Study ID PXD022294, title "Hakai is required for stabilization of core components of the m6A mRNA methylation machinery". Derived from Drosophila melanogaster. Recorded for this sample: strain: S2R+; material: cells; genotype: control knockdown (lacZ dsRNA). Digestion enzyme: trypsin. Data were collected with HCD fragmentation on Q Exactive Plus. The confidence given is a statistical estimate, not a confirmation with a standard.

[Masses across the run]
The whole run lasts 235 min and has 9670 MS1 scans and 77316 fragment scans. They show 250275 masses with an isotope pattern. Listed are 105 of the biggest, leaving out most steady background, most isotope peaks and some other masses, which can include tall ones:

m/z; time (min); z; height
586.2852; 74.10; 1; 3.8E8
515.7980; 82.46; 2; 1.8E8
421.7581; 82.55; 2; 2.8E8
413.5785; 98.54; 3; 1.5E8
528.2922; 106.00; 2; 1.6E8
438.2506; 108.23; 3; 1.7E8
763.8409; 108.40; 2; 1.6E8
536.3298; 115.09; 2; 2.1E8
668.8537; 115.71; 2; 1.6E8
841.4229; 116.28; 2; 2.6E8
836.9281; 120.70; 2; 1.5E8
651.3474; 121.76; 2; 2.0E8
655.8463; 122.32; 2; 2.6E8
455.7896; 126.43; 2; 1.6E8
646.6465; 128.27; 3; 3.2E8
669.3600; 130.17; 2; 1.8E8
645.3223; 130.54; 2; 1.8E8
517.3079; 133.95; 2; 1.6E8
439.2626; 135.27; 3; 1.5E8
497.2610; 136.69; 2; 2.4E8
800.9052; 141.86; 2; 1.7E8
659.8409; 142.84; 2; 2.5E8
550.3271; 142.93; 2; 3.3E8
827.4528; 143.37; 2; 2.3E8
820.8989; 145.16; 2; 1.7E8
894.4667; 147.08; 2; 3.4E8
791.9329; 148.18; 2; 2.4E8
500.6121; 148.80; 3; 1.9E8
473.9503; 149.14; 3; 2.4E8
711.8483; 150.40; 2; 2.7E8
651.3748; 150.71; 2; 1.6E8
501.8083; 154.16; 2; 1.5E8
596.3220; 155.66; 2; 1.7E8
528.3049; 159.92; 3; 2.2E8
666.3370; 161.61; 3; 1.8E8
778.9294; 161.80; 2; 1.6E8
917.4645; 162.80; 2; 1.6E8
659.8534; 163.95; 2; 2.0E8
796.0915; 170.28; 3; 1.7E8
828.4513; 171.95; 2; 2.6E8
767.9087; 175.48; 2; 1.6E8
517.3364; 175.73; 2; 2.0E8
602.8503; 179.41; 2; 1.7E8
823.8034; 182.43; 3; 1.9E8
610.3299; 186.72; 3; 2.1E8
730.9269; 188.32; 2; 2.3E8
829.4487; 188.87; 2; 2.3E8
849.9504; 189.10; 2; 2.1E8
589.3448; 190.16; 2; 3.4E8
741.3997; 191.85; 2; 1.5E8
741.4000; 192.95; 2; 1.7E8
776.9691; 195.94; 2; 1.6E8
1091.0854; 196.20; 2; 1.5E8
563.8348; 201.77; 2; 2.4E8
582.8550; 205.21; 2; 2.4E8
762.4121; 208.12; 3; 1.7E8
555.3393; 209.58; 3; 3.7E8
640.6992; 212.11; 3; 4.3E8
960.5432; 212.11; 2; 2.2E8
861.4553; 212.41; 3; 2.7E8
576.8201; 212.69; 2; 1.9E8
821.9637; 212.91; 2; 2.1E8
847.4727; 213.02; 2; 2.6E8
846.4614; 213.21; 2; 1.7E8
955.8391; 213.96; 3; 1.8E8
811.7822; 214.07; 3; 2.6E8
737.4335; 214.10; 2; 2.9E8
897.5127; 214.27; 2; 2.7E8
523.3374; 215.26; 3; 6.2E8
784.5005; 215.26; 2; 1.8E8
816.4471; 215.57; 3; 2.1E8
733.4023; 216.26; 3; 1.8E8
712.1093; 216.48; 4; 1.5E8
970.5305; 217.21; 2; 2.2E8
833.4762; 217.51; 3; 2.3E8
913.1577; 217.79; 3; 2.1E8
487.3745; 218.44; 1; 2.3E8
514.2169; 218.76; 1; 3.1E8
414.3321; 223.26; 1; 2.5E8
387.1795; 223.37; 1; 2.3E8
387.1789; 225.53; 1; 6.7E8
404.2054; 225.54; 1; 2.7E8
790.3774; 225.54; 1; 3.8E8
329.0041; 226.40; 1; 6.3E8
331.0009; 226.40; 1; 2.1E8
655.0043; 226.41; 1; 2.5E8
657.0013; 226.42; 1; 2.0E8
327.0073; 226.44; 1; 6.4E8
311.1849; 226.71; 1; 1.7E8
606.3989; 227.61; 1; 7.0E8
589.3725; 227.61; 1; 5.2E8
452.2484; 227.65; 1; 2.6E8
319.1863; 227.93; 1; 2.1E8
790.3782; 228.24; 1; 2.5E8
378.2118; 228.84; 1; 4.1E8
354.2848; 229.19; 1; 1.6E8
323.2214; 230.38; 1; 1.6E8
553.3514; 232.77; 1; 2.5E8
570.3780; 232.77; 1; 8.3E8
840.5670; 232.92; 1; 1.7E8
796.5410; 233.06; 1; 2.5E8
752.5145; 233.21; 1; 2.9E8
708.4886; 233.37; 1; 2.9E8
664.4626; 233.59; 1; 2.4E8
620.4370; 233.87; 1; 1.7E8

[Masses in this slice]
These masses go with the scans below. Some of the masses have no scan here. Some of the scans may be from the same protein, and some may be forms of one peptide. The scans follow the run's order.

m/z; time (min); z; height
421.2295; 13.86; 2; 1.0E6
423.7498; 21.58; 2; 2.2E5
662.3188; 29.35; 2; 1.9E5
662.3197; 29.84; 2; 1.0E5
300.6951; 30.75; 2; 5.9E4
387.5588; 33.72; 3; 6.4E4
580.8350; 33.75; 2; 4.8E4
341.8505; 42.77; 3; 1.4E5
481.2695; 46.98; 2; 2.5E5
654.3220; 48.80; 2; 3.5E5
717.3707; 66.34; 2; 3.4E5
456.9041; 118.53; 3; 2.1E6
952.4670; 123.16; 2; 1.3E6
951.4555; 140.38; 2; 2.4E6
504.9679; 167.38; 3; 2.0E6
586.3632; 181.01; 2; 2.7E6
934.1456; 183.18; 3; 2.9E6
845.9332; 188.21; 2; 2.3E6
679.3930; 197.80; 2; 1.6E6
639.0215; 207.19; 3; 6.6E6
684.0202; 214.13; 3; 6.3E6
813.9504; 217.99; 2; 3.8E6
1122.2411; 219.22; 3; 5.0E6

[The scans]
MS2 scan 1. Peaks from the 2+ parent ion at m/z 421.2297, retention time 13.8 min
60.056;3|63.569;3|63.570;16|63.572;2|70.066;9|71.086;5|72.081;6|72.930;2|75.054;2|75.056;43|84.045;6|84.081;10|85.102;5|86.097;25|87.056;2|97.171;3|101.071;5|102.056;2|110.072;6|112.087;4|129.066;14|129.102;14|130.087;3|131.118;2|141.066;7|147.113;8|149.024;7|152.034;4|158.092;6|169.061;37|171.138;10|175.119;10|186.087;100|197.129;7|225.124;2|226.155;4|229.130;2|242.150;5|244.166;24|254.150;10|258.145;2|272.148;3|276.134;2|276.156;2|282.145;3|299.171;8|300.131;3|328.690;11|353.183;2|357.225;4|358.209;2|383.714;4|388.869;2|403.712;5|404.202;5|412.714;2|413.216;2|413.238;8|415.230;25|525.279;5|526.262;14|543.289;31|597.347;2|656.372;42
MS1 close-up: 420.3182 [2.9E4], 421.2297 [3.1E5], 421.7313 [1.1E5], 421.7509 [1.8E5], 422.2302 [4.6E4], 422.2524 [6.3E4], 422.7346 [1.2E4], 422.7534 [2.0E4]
Identified fragments: y1 +K = 147.11, y2 +P = 244.17, y3 +N = 358.21, y4 +G = 415.23, y5 +Q = 543.29, y5^2 = 272.15, y6 +I = 656.37, y6^2 = 328.69, b2 +GQ = 186.09, b3 +I = 299.17, y1-18 = 129.10, y1-17 = 130.09, y2-18 = 226.16, y5-17 = 526.26, b2-17 = 169.06, b3-17 = 282.15, a2 = 158.09, precursor-17^2 = 412.71, int. QI = 242.15, int. QGN = 300.13, int. IQGN = 413.22, imm P = 70.07, imm Q-17 = 84.05, imm K-17 = 84.08, imm L/I = 86.10, imm N = 87.06, imm Q = 101.07
Rank 1: GQIQGNPK [very strong, 99%]

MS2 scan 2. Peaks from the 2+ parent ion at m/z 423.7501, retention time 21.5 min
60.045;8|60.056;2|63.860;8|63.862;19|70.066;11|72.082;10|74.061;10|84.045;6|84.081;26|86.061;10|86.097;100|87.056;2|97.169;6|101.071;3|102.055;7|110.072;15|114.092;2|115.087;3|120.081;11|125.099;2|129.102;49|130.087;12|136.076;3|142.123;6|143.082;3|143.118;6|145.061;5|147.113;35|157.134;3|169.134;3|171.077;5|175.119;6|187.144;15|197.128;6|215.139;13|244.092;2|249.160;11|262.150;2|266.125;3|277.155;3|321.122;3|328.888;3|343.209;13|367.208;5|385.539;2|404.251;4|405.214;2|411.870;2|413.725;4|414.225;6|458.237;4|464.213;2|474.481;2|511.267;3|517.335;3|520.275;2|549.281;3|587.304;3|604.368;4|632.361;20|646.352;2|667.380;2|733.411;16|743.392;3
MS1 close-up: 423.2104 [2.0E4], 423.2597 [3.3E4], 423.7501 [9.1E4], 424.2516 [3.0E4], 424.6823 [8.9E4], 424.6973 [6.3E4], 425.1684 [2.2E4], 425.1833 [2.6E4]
Identified fragments: y1 +K = 147.11, y3 +KE = 404.25, y4 +L = 517.34, y5 +D = 632.36, y6 +T = 733.41, y6^2 = 367.21, b2 +LT = 215.14, y1-18 = 129.10, y1-17 = 130.09, b2-18 = 197.13, a2 = 187.14, imm T = 74.06, imm E-18 = 84.05, imm K-17 = 84.08, imm L/I = 86.10, imm E = 102.06
Rank 1: LTDLKEK [strong, 95%]

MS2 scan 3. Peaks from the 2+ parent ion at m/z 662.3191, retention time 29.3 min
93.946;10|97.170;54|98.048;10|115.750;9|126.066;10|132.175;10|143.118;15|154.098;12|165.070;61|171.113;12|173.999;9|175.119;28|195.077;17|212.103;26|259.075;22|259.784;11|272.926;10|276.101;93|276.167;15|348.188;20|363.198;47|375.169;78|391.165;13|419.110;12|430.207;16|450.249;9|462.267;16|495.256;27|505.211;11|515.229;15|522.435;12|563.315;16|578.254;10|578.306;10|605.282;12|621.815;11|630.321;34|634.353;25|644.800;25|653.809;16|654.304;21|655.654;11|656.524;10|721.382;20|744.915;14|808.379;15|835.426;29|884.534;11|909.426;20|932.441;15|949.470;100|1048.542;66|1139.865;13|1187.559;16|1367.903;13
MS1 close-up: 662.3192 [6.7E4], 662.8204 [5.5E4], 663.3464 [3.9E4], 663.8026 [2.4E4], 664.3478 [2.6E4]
Identified fragments: y1 +R = 175.12, y2 +T = 276.17, y3 +S = 363.20, y4 +V = 462.27, y5 +T = 563.32, y6 +A = 634.35, y7 +S = 721.38, y8 +N = 835.43, y9 +N = 949.47, y10 +V = 1048.54, b2 +M(+15.99)Q = 276.10, b3 +V = 375.17, y9-17 = 932.44, b2-64 = 212.10, b2-17 = 259.08, precursor-64^2 = 630.32, precursor-17^2 = 653.81
Rank 1: M(+15.99)QVNNSATVSTR [very strong, 99%]

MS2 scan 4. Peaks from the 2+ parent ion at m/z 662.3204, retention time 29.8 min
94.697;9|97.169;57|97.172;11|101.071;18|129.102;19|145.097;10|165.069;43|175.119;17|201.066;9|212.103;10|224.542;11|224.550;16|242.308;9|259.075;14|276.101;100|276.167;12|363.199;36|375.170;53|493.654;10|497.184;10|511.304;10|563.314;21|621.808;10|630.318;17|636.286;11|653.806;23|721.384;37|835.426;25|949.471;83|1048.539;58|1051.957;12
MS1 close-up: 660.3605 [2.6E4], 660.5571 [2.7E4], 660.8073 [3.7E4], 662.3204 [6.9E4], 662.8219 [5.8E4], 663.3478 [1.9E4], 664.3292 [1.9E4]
The same precursor as scan 3 and at about the same time. Shared peaks include scan 3's y1, y2, y3, y5, y7, y8, y9 and y10.
Identified fragments: y1 +R = 175.12, y2 +T = 276.17, y3 +S = 363.20, y5 +TV = 563.31, y7 +SA = 721.38, y8 +N = 835.43, y9 +N = 949.47, y10 +V = 1048.54, b2 +M(+15.99)Q = 276.10, b3 +V = 375.17, b2-64 = 212.10, b2-17 = 259.08, precursor-64^2 = 630.32, precursor-17^2 = 653.81, imm Q = 101.07
Rank 1: M(+15.99)QVNNSATVSTR [very strong, 99%]

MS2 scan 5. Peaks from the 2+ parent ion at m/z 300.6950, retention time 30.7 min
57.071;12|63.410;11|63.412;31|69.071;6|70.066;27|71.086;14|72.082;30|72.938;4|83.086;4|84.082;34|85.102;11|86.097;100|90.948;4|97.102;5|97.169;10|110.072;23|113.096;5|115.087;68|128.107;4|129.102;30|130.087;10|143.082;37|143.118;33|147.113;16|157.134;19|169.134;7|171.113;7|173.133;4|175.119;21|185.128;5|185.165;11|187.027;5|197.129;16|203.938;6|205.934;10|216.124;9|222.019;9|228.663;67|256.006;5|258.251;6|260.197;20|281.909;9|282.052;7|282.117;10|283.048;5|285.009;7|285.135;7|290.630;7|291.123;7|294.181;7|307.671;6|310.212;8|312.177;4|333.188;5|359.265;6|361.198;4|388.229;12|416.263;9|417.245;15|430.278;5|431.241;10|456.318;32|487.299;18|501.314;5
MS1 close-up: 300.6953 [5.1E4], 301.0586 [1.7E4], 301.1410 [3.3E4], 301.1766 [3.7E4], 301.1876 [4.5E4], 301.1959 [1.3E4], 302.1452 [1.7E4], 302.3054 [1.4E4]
Identified fragments: nothing assigned
Rank 1: none found

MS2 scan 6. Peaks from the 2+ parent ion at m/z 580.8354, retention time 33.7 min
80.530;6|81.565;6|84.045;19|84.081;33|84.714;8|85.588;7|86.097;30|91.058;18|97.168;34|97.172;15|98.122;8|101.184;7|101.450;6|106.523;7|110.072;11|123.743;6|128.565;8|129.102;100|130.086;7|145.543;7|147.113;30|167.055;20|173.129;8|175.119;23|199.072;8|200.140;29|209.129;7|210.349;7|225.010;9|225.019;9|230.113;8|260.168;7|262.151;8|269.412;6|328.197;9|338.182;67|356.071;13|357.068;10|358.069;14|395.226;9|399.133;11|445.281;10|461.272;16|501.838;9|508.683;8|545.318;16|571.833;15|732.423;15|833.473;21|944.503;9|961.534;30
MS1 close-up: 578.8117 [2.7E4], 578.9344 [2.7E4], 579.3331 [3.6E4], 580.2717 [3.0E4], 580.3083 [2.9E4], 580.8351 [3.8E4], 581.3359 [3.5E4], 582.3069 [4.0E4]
Identified fragments: y1 +K = 147.11, y5 = 461.27, y8 +GTL = 732.42, y9 +T = 833.47, y10 +Q = 961.53, y11^2 +K = 545.32, b2 +AK = 200.14, b3 +Q = 328.20, y1-18 = 129.10, y1-17 = 130.09, y10-17 = 944.50, precursor-18^2 = 571.83, imm Q-17 = 84.05, imm K-17 = 84.08, imm L/I = 86.10
Rank 1: AKQTGTLGSGIK [very strong, 99%]

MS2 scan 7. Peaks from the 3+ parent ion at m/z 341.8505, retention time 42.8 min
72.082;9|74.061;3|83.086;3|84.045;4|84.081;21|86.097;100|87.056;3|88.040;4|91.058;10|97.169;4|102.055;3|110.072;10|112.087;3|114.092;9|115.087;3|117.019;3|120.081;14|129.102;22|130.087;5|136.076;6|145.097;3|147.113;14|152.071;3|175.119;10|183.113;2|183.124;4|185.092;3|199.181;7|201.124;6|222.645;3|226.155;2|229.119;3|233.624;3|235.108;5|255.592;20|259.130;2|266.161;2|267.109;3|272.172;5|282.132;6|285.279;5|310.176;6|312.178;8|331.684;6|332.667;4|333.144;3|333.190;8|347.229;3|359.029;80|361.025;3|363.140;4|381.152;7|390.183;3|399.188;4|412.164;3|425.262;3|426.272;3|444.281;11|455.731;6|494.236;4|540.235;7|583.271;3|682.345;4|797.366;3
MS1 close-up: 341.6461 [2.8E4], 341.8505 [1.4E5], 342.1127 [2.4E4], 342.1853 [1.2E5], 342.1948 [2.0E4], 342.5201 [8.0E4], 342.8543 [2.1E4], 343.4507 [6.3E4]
Identified fragments: y1 +K = 147.11, y1^2 = 74.06, y5 = 682.35, y6 +D = 797.37, y6^2 = 399.19, y7^2 +I = 455.73, y1-18 = 129.10, y1-17 = 130.09, y2-18 = 266.16, y6-18^2 = 390.18, a2 = 199.18, imm K-17 = 84.08, imm L/I = 86.10, imm N = 87.06, imm D = 88.04, imm H = 110.07, imm F = 120.08
Rank 1: IIDFNHHK [very strong, 99%]

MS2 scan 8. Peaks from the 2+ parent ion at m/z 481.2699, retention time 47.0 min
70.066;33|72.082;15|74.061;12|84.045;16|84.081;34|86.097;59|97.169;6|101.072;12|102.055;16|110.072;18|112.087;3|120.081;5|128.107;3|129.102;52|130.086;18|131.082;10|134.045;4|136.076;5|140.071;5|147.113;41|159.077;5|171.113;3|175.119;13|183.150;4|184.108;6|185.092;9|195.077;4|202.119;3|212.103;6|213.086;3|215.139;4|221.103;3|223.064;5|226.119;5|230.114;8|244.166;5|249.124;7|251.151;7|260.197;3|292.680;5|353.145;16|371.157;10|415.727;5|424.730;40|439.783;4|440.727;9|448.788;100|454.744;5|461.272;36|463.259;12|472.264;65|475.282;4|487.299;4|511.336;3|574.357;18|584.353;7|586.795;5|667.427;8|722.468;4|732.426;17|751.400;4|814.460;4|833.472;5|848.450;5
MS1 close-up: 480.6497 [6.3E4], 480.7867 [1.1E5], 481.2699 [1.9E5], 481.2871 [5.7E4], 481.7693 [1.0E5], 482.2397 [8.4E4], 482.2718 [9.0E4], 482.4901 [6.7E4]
Relative to scan 6, this peptide measures about 199.13 Da lighter. Recurring here: that scan's y1, y5, y8 and y9.
Identified fragments: y1 +K = 147.11, y2 +I = 260.20, y5 +GSG = 461.27, y6 +L = 574.36, y8 +GT = 732.43, y9 +T = 833.47, b2 +QT = 230.11, y1-18 = 129.10, y1-17 = 130.09, b2-18 = 212.10, b2-17 = 213.09, b4-17 = 371.16, a1 = 101.07, a2 = 202.12, precursor-18^2 = 472.26, imm T = 74.06, imm Q-17 = 84.05, imm K-17 = 84.08, imm L/I = 86.10
Rank 1: QTGTLGSGIK [very strong, 99%]

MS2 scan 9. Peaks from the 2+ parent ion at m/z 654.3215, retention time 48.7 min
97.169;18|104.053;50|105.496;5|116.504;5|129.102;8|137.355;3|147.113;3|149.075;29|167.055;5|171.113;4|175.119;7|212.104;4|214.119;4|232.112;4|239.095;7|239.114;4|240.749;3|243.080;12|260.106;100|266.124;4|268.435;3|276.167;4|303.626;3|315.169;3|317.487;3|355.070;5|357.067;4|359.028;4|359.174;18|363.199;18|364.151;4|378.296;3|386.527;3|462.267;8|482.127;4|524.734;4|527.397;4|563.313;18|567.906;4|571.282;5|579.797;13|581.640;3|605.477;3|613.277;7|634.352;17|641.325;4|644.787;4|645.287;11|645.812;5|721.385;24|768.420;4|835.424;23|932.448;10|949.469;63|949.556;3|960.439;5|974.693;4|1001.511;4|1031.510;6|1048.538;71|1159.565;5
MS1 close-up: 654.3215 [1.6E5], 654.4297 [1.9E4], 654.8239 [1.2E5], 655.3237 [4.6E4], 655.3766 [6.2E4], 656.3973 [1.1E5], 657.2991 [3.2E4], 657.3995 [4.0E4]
Against scan 3, this peptide measures about 16.00 Da lighter. Shared peaks include that scan's y3, y4, y5, y6, y7, y8, y9 and y10. Moved by the same mass: scan 3's b2 to 260.11, b3 to 359.17.
Identified fragments: y1 +R = 175.12, y2 +T = 276.17, y3 +S = 363.20, y4 +V = 462.27, y5 +T = 563.31, y6 +A = 634.35, y7 +S = 721.39, y8 +N = 835.42, y9 +N = 949.47, y10 +V = 1048.54, b2 +MQ = 260.11, b3 +V = 359.17, y9-17 = 932.45, y10-17 = 1031.51, y11-17 = 1159.57, y11-18^2 = 579.80, b2-17 = 243.08, a2 = 232.11, precursor-17^2 = 645.81, int. VN = 214.12, imm M = 104.05
Rank 1: MQVNNSATVSTR [very strong, 99%]

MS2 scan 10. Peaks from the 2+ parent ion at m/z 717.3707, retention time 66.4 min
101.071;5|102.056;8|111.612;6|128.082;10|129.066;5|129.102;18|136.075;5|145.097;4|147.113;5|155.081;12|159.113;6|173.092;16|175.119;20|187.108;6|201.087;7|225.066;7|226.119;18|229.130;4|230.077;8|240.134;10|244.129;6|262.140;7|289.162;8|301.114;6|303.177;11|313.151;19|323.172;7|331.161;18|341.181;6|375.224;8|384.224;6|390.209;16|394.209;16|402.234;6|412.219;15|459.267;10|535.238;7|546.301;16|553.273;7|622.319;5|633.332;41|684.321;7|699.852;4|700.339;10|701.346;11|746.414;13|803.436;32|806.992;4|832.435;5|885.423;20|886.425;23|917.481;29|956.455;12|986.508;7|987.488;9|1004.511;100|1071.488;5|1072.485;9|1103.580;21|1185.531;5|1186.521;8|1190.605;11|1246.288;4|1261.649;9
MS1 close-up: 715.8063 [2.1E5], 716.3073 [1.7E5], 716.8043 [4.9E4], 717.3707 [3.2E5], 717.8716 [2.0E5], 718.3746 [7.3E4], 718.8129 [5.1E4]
Identified fragments: y1 +R = 175.12, y2 +Q = 303.18, y4 +GV = 459.27, y5 +S = 546.30, y6 +S = 633.33, y7 +L = 746.41, y8 +G = 803.44, y9 +N = 917.48, y10 +S = 1004.51, y11 +V = 1103.58, y12 +S = 1190.61, y13 +A = 1261.65, b2 +AT = 173.09, b3 +A = 244.13, b4 +S = 331.16, y10-18 = 986.51, y10-17 = 987.49, y13-18^2 = 622.32, b2-18 = 155.08, b3-18 = 226.12, b4-18 = 313.15, b5-18 = 412.22, a2 = 145.10, int. SV-28 = 159.11, int. SV = 187.11, imm Q = 101.07
Rank 1: ATASVSNGLSSGVQR [very strong, 99%]

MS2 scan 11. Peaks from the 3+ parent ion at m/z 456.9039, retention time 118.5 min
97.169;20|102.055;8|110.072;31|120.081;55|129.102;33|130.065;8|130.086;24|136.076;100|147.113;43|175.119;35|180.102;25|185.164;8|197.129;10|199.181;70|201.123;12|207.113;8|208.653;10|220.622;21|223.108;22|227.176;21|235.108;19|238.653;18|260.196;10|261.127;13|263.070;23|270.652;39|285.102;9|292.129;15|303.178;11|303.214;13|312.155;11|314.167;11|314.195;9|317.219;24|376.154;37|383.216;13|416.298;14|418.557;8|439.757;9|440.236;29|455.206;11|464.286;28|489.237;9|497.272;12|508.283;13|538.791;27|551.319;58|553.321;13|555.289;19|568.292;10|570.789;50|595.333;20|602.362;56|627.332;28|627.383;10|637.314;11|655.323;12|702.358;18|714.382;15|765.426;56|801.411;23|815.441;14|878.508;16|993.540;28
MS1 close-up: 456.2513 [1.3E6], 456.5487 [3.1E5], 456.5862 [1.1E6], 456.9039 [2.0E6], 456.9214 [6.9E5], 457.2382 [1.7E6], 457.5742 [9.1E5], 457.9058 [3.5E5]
Identified fragments: y1 +K = 147.11, y2 +L = 260.20, y3 +G = 317.22, y4 +F = 464.29, y5 +S = 551.32, y6 +Y = 714.38, y7 +S = 801.41, b2 +LM(+15.99) = 261.13, b4 +HG = 455.21, b5 +L = 568.29, b6 +S = 655.32, y1-18 = 129.10, y1-17 = 130.09, b2-64 = 197.13, b6-18 = 637.31, a6 = 627.33, int. SFG = 292.13, imm H = 110.07, imm F = 120.08, imm Y = 136.08
Rank 1: LM(+15.99)HGLSYSFGLK [very strong, 99%]
Further peaks fit a co-eluting peptide: ILM(+15.99)DLYGEIKR [z=3] - y1 = 175.12, b2 = 227.18, y2 = 303.21, y3 = 416.30, b4 = 489.24, y5 = 602.36, y6 = 765.43, y7 = 878.51, y8 = 993.54

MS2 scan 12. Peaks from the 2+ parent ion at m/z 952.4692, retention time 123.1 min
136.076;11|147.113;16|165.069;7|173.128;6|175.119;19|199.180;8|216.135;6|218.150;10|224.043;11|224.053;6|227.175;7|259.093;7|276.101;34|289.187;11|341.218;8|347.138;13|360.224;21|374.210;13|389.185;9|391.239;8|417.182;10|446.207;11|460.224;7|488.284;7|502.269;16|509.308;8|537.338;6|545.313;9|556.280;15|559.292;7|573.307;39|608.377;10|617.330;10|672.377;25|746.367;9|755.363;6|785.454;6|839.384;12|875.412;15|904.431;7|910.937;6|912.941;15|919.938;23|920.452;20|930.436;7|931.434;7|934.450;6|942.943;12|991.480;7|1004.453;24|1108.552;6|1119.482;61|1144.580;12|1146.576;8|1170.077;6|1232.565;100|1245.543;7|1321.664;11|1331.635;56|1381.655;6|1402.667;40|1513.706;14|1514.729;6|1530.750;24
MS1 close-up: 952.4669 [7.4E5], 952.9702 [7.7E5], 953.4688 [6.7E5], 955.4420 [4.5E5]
Identified fragments: y1 +K = 147.11, y2 +A = 218.15, y3 +A = 289.19, y4 +A = 360.22, y5 +Q = 488.28, y6 +E = 617.33, y7 +E = 746.37, y8 +E = 875.41, y9 +E = 1004.45, y10 +D = 1119.48, y11 +L = 1232.57, y12 +V = 1331.64, y13 +A = 1402.67, y15^2 +M(+15.99)Q = 839.38, b2 +LL = 227.18, b3 +M(+15.99) = 374.21, b4 +Q = 502.27, b5 +A = 573.31, b6 +V = 672.38, b7 +L = 785.45, y14-17 = 1513.71, b5-64 = 509.31, b5-17 = 556.28, b6-64 = 608.38, a2 = 199.18, a5 = 545.31, int. EE = 259.09, int. M(+15.99)Q = 276.10, int. M(+15.99)QA = 347.14, int. LM(+15.99)Q = 389.19, int. M(+15.99)QAV = 446.21, int. LM(+15.99)QA = 460.22
Rank 1: LLM(+15.99)QAVLDEEEEQAAAK [very strong, 99%]

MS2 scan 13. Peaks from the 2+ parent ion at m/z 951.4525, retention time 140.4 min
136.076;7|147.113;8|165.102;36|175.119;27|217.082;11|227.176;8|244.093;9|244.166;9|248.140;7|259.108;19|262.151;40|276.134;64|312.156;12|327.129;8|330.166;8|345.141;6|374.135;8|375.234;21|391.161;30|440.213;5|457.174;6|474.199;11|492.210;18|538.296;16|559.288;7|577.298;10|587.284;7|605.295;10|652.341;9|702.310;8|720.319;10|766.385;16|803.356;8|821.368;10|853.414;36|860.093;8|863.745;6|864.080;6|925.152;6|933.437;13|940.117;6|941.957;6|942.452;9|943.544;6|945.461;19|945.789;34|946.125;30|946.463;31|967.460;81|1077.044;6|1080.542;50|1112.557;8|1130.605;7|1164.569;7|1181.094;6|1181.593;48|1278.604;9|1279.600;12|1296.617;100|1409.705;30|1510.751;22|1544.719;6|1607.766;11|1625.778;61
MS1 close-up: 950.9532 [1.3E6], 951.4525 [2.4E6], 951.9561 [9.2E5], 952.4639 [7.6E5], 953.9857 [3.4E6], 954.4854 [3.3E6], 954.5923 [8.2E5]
Identified fragments: y1 +R = 175.12, y2 +S = 262.15, y3 +I = 375.23, y4 +Y = 538.30, y5 +N = 652.34, y6 +N = 766.39, y7 +S = 853.41, y8 +N = 967.46, y9 +L = 1080.54, y10 +T = 1181.59, y11 +D = 1296.62, y12 +L = 1409.71, y13 +T = 1510.75, y14 +D = 1625.78, b2 +FQ = 276.13, b3 +D = 391.16, b4 +T = 492.21, b5 +L = 605.30, b6 +D = 720.32, b7 +T = 821.37, y10-17 = 1164.57, y11-18 = 1278.60, y11-17 = 1279.60, y14-18 = 1607.77, b2-17 = 259.11, b3-17 = 374.14, b4-18 = 474.20, b5-18 = 587.28, b6-18 = 702.31, b7-18 = 803.36, a2 = 248.14, a5 = 577.30, precursor-18^2 = 941.96, precursor-17^2 = 942.45, int. DT = 217.08, int. QD = 244.09, int. DTL-18 = 312.16, int. QDT-18 = 327.13, int. DTL = 330.17, int. QDT = 345.14, imm Y = 136.08
Rank 1: FQDTLDTLNSNNYISR at M+1 [very strong, 99%]

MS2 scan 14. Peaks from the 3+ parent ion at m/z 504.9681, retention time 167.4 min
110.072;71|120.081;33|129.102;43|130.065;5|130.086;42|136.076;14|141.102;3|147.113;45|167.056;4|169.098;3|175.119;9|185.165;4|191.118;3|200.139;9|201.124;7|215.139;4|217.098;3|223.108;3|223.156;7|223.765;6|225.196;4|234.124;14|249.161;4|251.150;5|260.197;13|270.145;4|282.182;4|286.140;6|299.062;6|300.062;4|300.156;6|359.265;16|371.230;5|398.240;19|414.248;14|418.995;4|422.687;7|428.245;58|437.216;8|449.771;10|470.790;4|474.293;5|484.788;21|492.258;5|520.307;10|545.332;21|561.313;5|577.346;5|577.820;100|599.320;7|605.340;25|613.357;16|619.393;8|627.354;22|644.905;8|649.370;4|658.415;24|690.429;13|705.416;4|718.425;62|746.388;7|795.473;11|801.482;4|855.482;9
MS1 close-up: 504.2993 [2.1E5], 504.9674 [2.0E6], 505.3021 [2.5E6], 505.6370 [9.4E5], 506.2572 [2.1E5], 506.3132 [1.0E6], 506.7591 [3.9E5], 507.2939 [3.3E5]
Identified fragments: y1 +K = 147.11, y2 +L = 260.20, y3 +V = 359.27, y4 +D = 474.29, y5 +A = 545.33, y6 +I = 658.42, y7 +H = 795.47, y7^2 = 398.24, b4 = 492.26, b5 +L = 605.34, b6 +L = 718.43, b7 +H = 855.48, b7^2 = 428.25, b8^2 +I = 484.79, b9^2 +A = 520.31, b10^2 +D = 577.82, b11^2 +V = 627.35, y1-18 = 129.10, y1-17 = 130.09, a5 = 577.35, a6 = 690.43, int. TL = 215.14, int. LH-28 = 223.16, int. LH = 251.15, int. ADV = 286.14, int. IAD = 300.16, int. HIAD = 437.22, imm H = 110.07, imm F = 120.08
Rank 1: SRFTLLHIADVLK [very strong, 99%]

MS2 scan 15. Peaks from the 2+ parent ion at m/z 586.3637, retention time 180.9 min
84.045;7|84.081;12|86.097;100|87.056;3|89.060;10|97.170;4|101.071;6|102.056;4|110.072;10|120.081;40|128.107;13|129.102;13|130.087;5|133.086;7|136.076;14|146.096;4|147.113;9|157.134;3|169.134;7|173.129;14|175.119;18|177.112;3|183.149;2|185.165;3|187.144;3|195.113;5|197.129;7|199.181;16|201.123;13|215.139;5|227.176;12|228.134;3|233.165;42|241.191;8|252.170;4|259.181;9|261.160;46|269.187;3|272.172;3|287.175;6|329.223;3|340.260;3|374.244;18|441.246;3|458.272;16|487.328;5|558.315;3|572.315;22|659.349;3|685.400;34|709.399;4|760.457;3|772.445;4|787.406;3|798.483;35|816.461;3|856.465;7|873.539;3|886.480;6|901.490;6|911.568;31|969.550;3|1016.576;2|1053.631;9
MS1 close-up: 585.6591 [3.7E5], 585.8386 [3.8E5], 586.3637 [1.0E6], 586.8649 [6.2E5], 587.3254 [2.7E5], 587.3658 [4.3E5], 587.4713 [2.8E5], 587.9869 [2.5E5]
Identified fragments: y1 +R = 175.12, y4 +PSV = 458.27, y5 +N = 572.32, y6 +L = 685.40, y7 +L = 798.48, y8 +I = 911.57, b2 +FL = 261.16, b3 +I = 374.24, b4 +L = 487.33, y4-17 = 441.25, a2 = 233.17, int. LI-28 = 199.18, int. LI = 227.18, int. LN = 228.13, int. LIL = 340.26, imm L/I = 86.10, imm N = 87.06, imm F = 120.08
Rank 1: FLILLNPSVR [very strong, 99%]

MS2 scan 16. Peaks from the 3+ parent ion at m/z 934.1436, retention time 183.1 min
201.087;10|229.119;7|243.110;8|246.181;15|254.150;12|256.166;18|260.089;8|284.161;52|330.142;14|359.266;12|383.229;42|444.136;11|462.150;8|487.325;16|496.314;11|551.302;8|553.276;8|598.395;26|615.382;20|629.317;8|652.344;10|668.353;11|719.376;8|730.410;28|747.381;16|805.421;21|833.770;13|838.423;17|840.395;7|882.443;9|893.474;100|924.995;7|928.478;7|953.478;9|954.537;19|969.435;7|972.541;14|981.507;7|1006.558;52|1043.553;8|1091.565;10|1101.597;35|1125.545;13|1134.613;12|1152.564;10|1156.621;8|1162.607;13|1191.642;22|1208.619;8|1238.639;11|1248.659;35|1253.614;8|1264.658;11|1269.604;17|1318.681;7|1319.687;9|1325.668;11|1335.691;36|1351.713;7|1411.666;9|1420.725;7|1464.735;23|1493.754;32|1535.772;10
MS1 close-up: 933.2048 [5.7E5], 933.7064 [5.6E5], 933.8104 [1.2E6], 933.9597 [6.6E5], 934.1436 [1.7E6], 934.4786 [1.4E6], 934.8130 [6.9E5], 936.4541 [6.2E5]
Identified fragments: nothing assigned
Rank 1: no reliable match

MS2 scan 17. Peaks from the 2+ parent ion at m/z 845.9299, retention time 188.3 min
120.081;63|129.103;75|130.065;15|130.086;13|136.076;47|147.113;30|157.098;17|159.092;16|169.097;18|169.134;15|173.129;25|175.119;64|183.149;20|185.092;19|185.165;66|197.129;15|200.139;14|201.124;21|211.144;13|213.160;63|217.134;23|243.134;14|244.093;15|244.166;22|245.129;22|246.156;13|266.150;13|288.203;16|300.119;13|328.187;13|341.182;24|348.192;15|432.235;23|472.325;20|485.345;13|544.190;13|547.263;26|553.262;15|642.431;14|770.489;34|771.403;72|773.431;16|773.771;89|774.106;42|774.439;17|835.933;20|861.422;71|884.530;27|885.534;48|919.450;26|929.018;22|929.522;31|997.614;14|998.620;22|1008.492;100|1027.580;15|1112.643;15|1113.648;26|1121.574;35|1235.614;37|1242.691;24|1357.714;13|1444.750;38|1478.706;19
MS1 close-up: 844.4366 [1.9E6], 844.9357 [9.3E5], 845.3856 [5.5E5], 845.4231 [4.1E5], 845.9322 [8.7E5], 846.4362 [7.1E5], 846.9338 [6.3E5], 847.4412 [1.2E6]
Identified fragments: y1 +R = 175.12, y2 +A = 246.16, y3 +W = 432.24, y4 +D = 547.26, y7 +SQV = 861.42, y8 +F = 1008.49, y9 +L = 1121.57, y10 +N = 1235.61, y12 +DQ = 1478.71, b2 +VL = 213.16, b3 +D = 328.19, b5-17 = 553.26, a2 = 185.17, int. LFS = 348.19, imm F = 120.08, imm W = 159.09
Rank 1: VLDQNLFSQVDWAR [very strong, 99%]
Further peaks fit a co-eluting peptide: FPSDEDLNGAAVALLR [z=2] - b2 = 245.13, y2 = 288.20, y4 = 472.33, y6 = 642.43, y8 = 770.49, y9 = 884.53, y10 = 997.61, y11 = 1112.64

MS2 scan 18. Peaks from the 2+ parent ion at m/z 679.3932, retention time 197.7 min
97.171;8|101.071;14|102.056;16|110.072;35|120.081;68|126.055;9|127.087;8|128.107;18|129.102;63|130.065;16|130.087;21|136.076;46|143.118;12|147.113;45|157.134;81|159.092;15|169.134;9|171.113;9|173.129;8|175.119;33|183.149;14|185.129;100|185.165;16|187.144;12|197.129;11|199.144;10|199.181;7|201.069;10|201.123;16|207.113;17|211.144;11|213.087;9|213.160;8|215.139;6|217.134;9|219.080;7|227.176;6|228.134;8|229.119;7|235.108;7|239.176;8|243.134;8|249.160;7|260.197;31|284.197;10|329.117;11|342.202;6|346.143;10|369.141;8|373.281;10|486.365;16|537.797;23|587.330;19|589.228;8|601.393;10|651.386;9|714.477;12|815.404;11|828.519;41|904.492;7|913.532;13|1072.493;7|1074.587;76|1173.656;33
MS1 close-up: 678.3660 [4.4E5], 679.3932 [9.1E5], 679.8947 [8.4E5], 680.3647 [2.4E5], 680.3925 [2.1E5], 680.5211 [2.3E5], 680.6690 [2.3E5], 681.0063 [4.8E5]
Identified fragments: nothing assigned
Rank 1: unidentified

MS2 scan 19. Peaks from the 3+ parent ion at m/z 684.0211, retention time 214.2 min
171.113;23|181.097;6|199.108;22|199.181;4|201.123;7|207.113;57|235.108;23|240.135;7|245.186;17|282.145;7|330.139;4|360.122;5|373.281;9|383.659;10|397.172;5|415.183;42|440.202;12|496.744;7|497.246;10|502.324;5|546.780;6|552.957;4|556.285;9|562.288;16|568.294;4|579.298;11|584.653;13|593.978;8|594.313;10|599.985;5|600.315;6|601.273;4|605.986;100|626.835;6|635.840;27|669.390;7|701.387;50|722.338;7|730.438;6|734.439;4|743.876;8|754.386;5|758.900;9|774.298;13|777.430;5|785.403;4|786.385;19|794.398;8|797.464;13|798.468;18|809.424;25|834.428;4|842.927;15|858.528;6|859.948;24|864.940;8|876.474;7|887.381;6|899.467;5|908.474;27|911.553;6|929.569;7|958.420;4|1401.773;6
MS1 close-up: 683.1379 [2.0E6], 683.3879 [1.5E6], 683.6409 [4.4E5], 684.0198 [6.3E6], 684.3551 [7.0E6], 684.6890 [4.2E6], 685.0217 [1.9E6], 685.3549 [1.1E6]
Identified fragments: y2 +LL = 245.19, y3 +K = 373.28, y4 +E = 502.32, y6 +DI = 730.44, y7 +K = 858.53, y8 +A = 929.57, y12 = 1401.77, y12^2 = 701.39, y13^2 +D = 758.90, y14^2 +T = 809.42, y15^2 +T = 859.95, y16^2 +P = 908.47, y16^3 = 605.99, b2 +YA = 235.11, y8-18 = 911.55, y12-64^2 = 669.39, y14-64^2 = 777.43, y16-64^2 = 876.47, y16-18^2 = 899.47, a2 = 207.11, int. DPM(+15.99) = 360.12, int. PTTD = 415.18
Rank 1: YAPTTDPM(+15.99)DIAKDIEKLL [very strong, 99%]

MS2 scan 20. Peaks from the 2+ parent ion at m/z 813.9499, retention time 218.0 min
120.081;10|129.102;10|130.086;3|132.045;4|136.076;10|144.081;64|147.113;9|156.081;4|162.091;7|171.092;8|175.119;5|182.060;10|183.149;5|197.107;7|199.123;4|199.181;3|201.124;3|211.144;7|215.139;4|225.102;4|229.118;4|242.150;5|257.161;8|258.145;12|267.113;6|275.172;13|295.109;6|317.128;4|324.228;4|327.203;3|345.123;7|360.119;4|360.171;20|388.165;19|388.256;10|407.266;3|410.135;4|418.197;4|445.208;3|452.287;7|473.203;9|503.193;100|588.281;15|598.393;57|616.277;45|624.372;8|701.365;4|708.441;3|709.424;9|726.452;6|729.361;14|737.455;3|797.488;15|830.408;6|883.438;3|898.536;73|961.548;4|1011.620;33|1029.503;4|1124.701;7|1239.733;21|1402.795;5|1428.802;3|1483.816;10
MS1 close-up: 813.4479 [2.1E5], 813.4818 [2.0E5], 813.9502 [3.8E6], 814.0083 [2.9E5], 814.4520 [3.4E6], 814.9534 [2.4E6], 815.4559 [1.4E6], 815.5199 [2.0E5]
Identified fragments: nothing assigned
Rank 1: no peptide assigned

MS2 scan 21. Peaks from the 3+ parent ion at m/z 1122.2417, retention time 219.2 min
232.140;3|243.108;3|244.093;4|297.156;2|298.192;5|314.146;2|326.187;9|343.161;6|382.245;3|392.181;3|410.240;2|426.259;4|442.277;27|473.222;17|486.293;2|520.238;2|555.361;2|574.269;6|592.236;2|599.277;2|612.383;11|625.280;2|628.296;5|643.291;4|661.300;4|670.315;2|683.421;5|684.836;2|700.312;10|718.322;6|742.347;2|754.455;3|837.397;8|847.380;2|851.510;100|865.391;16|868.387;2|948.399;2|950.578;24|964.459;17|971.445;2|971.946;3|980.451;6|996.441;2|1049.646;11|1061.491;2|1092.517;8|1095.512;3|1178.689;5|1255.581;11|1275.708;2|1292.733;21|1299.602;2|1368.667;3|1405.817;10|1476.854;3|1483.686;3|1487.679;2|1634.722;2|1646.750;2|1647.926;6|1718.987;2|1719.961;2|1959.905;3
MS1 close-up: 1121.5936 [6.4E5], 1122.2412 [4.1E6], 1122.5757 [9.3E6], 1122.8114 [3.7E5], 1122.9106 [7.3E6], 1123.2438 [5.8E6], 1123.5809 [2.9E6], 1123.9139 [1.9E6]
Identified fragments: y11 = 1292.73, y13 +IA = 1476.85, y15 +NE = 1719.96, b4 = 592.24, b7 +IDQ = 948.40, b8 +I = 1061.49, y11-17 = 1275.71, b22-17^2 = 1299.60
Rank 1: YC(+125.05)SLIDQIPAMHFNEIAGFQPNTFLKLK at M+1 [weak, 60%]

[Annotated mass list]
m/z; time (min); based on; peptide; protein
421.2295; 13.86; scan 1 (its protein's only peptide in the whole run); GQIQGNPK; Pvr (rests on one peptide)
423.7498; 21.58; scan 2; LTDLKEK; Glutathione peroxidase (Q86NS7)
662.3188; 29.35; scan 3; M(+15.99)QVNNSATVSTR; tay
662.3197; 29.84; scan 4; M(+15.99)QVNNSATVSTR; tay
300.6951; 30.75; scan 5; not assigned; -
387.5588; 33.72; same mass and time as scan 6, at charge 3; AKQTGTLGSGIK; Glutathione peroxidase (Q86NS7)
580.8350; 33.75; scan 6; AKQTGTLGSGIK; Glutathione peroxidase (Q86NS7)
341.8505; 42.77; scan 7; IIDFNHHK; Blm
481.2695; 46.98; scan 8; QTGTLGSGIK; Glutathione peroxidase (Q86NS7)
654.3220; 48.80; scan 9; MQVNNSATVSTR; tay
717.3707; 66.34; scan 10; ATASVSNGLSSGVQR; tay
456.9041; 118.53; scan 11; LM(+15.99)HGLSYSFGLK; Blm
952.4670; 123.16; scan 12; LLM(+15.99)QAVLDEEEEQAAAK; Blm
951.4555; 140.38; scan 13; FQDTLDTLNSNNYISR at M+1; Blm
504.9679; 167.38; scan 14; SRFTLLHIADVLK; Blm
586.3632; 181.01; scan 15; FLILLNPSVR; ftz-f1
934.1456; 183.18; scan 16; not assigned; -
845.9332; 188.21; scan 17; VLDQNLFSQVDWAR; ftz-f1
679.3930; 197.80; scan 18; not assigned; -
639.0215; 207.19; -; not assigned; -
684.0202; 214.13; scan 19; YAPTTDPM(+15.99)DIAKDIEKLL; Glutathione peroxidase (Q86NS7)
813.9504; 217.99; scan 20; not assigned; -
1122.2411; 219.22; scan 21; YC(+125.05)SLIDQIPAMHFNEIAGFQPNTFLKLK at M+1 (uncertain); Blm, if the peptide is right

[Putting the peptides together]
- Scans 2, 6, 8 and 19: 4 peptides of Glutathione peroxidase (CG12013, Q86NS7). These scans cover residues 124-130, 192-203 and 221-238 of its 238 residues.
- Scans 3, 4, 9 and 10: 2 peptides of LD22609p (tay, Q9VXM5). These scans cover residues 678-689 and 1049-1063 of its 2486 residues.
- Scans 7, 11, 12, 13 and 14: 5 peptides of RecQ-like DNA helicase Blm (Blm, Q9VGI8). These scans cover residues 725-736, 846-861, 1164-1176, 1183-1190 and 1361-1377 of its 1487 residues. Scan 21 may belong here too.
- Scans 15 and 17: 2 peptides of Nuclear hormone receptor FTZ-F1 (ftz-f1, P33244). These scans cover residues 836-849 and 938-947 of its 1027 residues.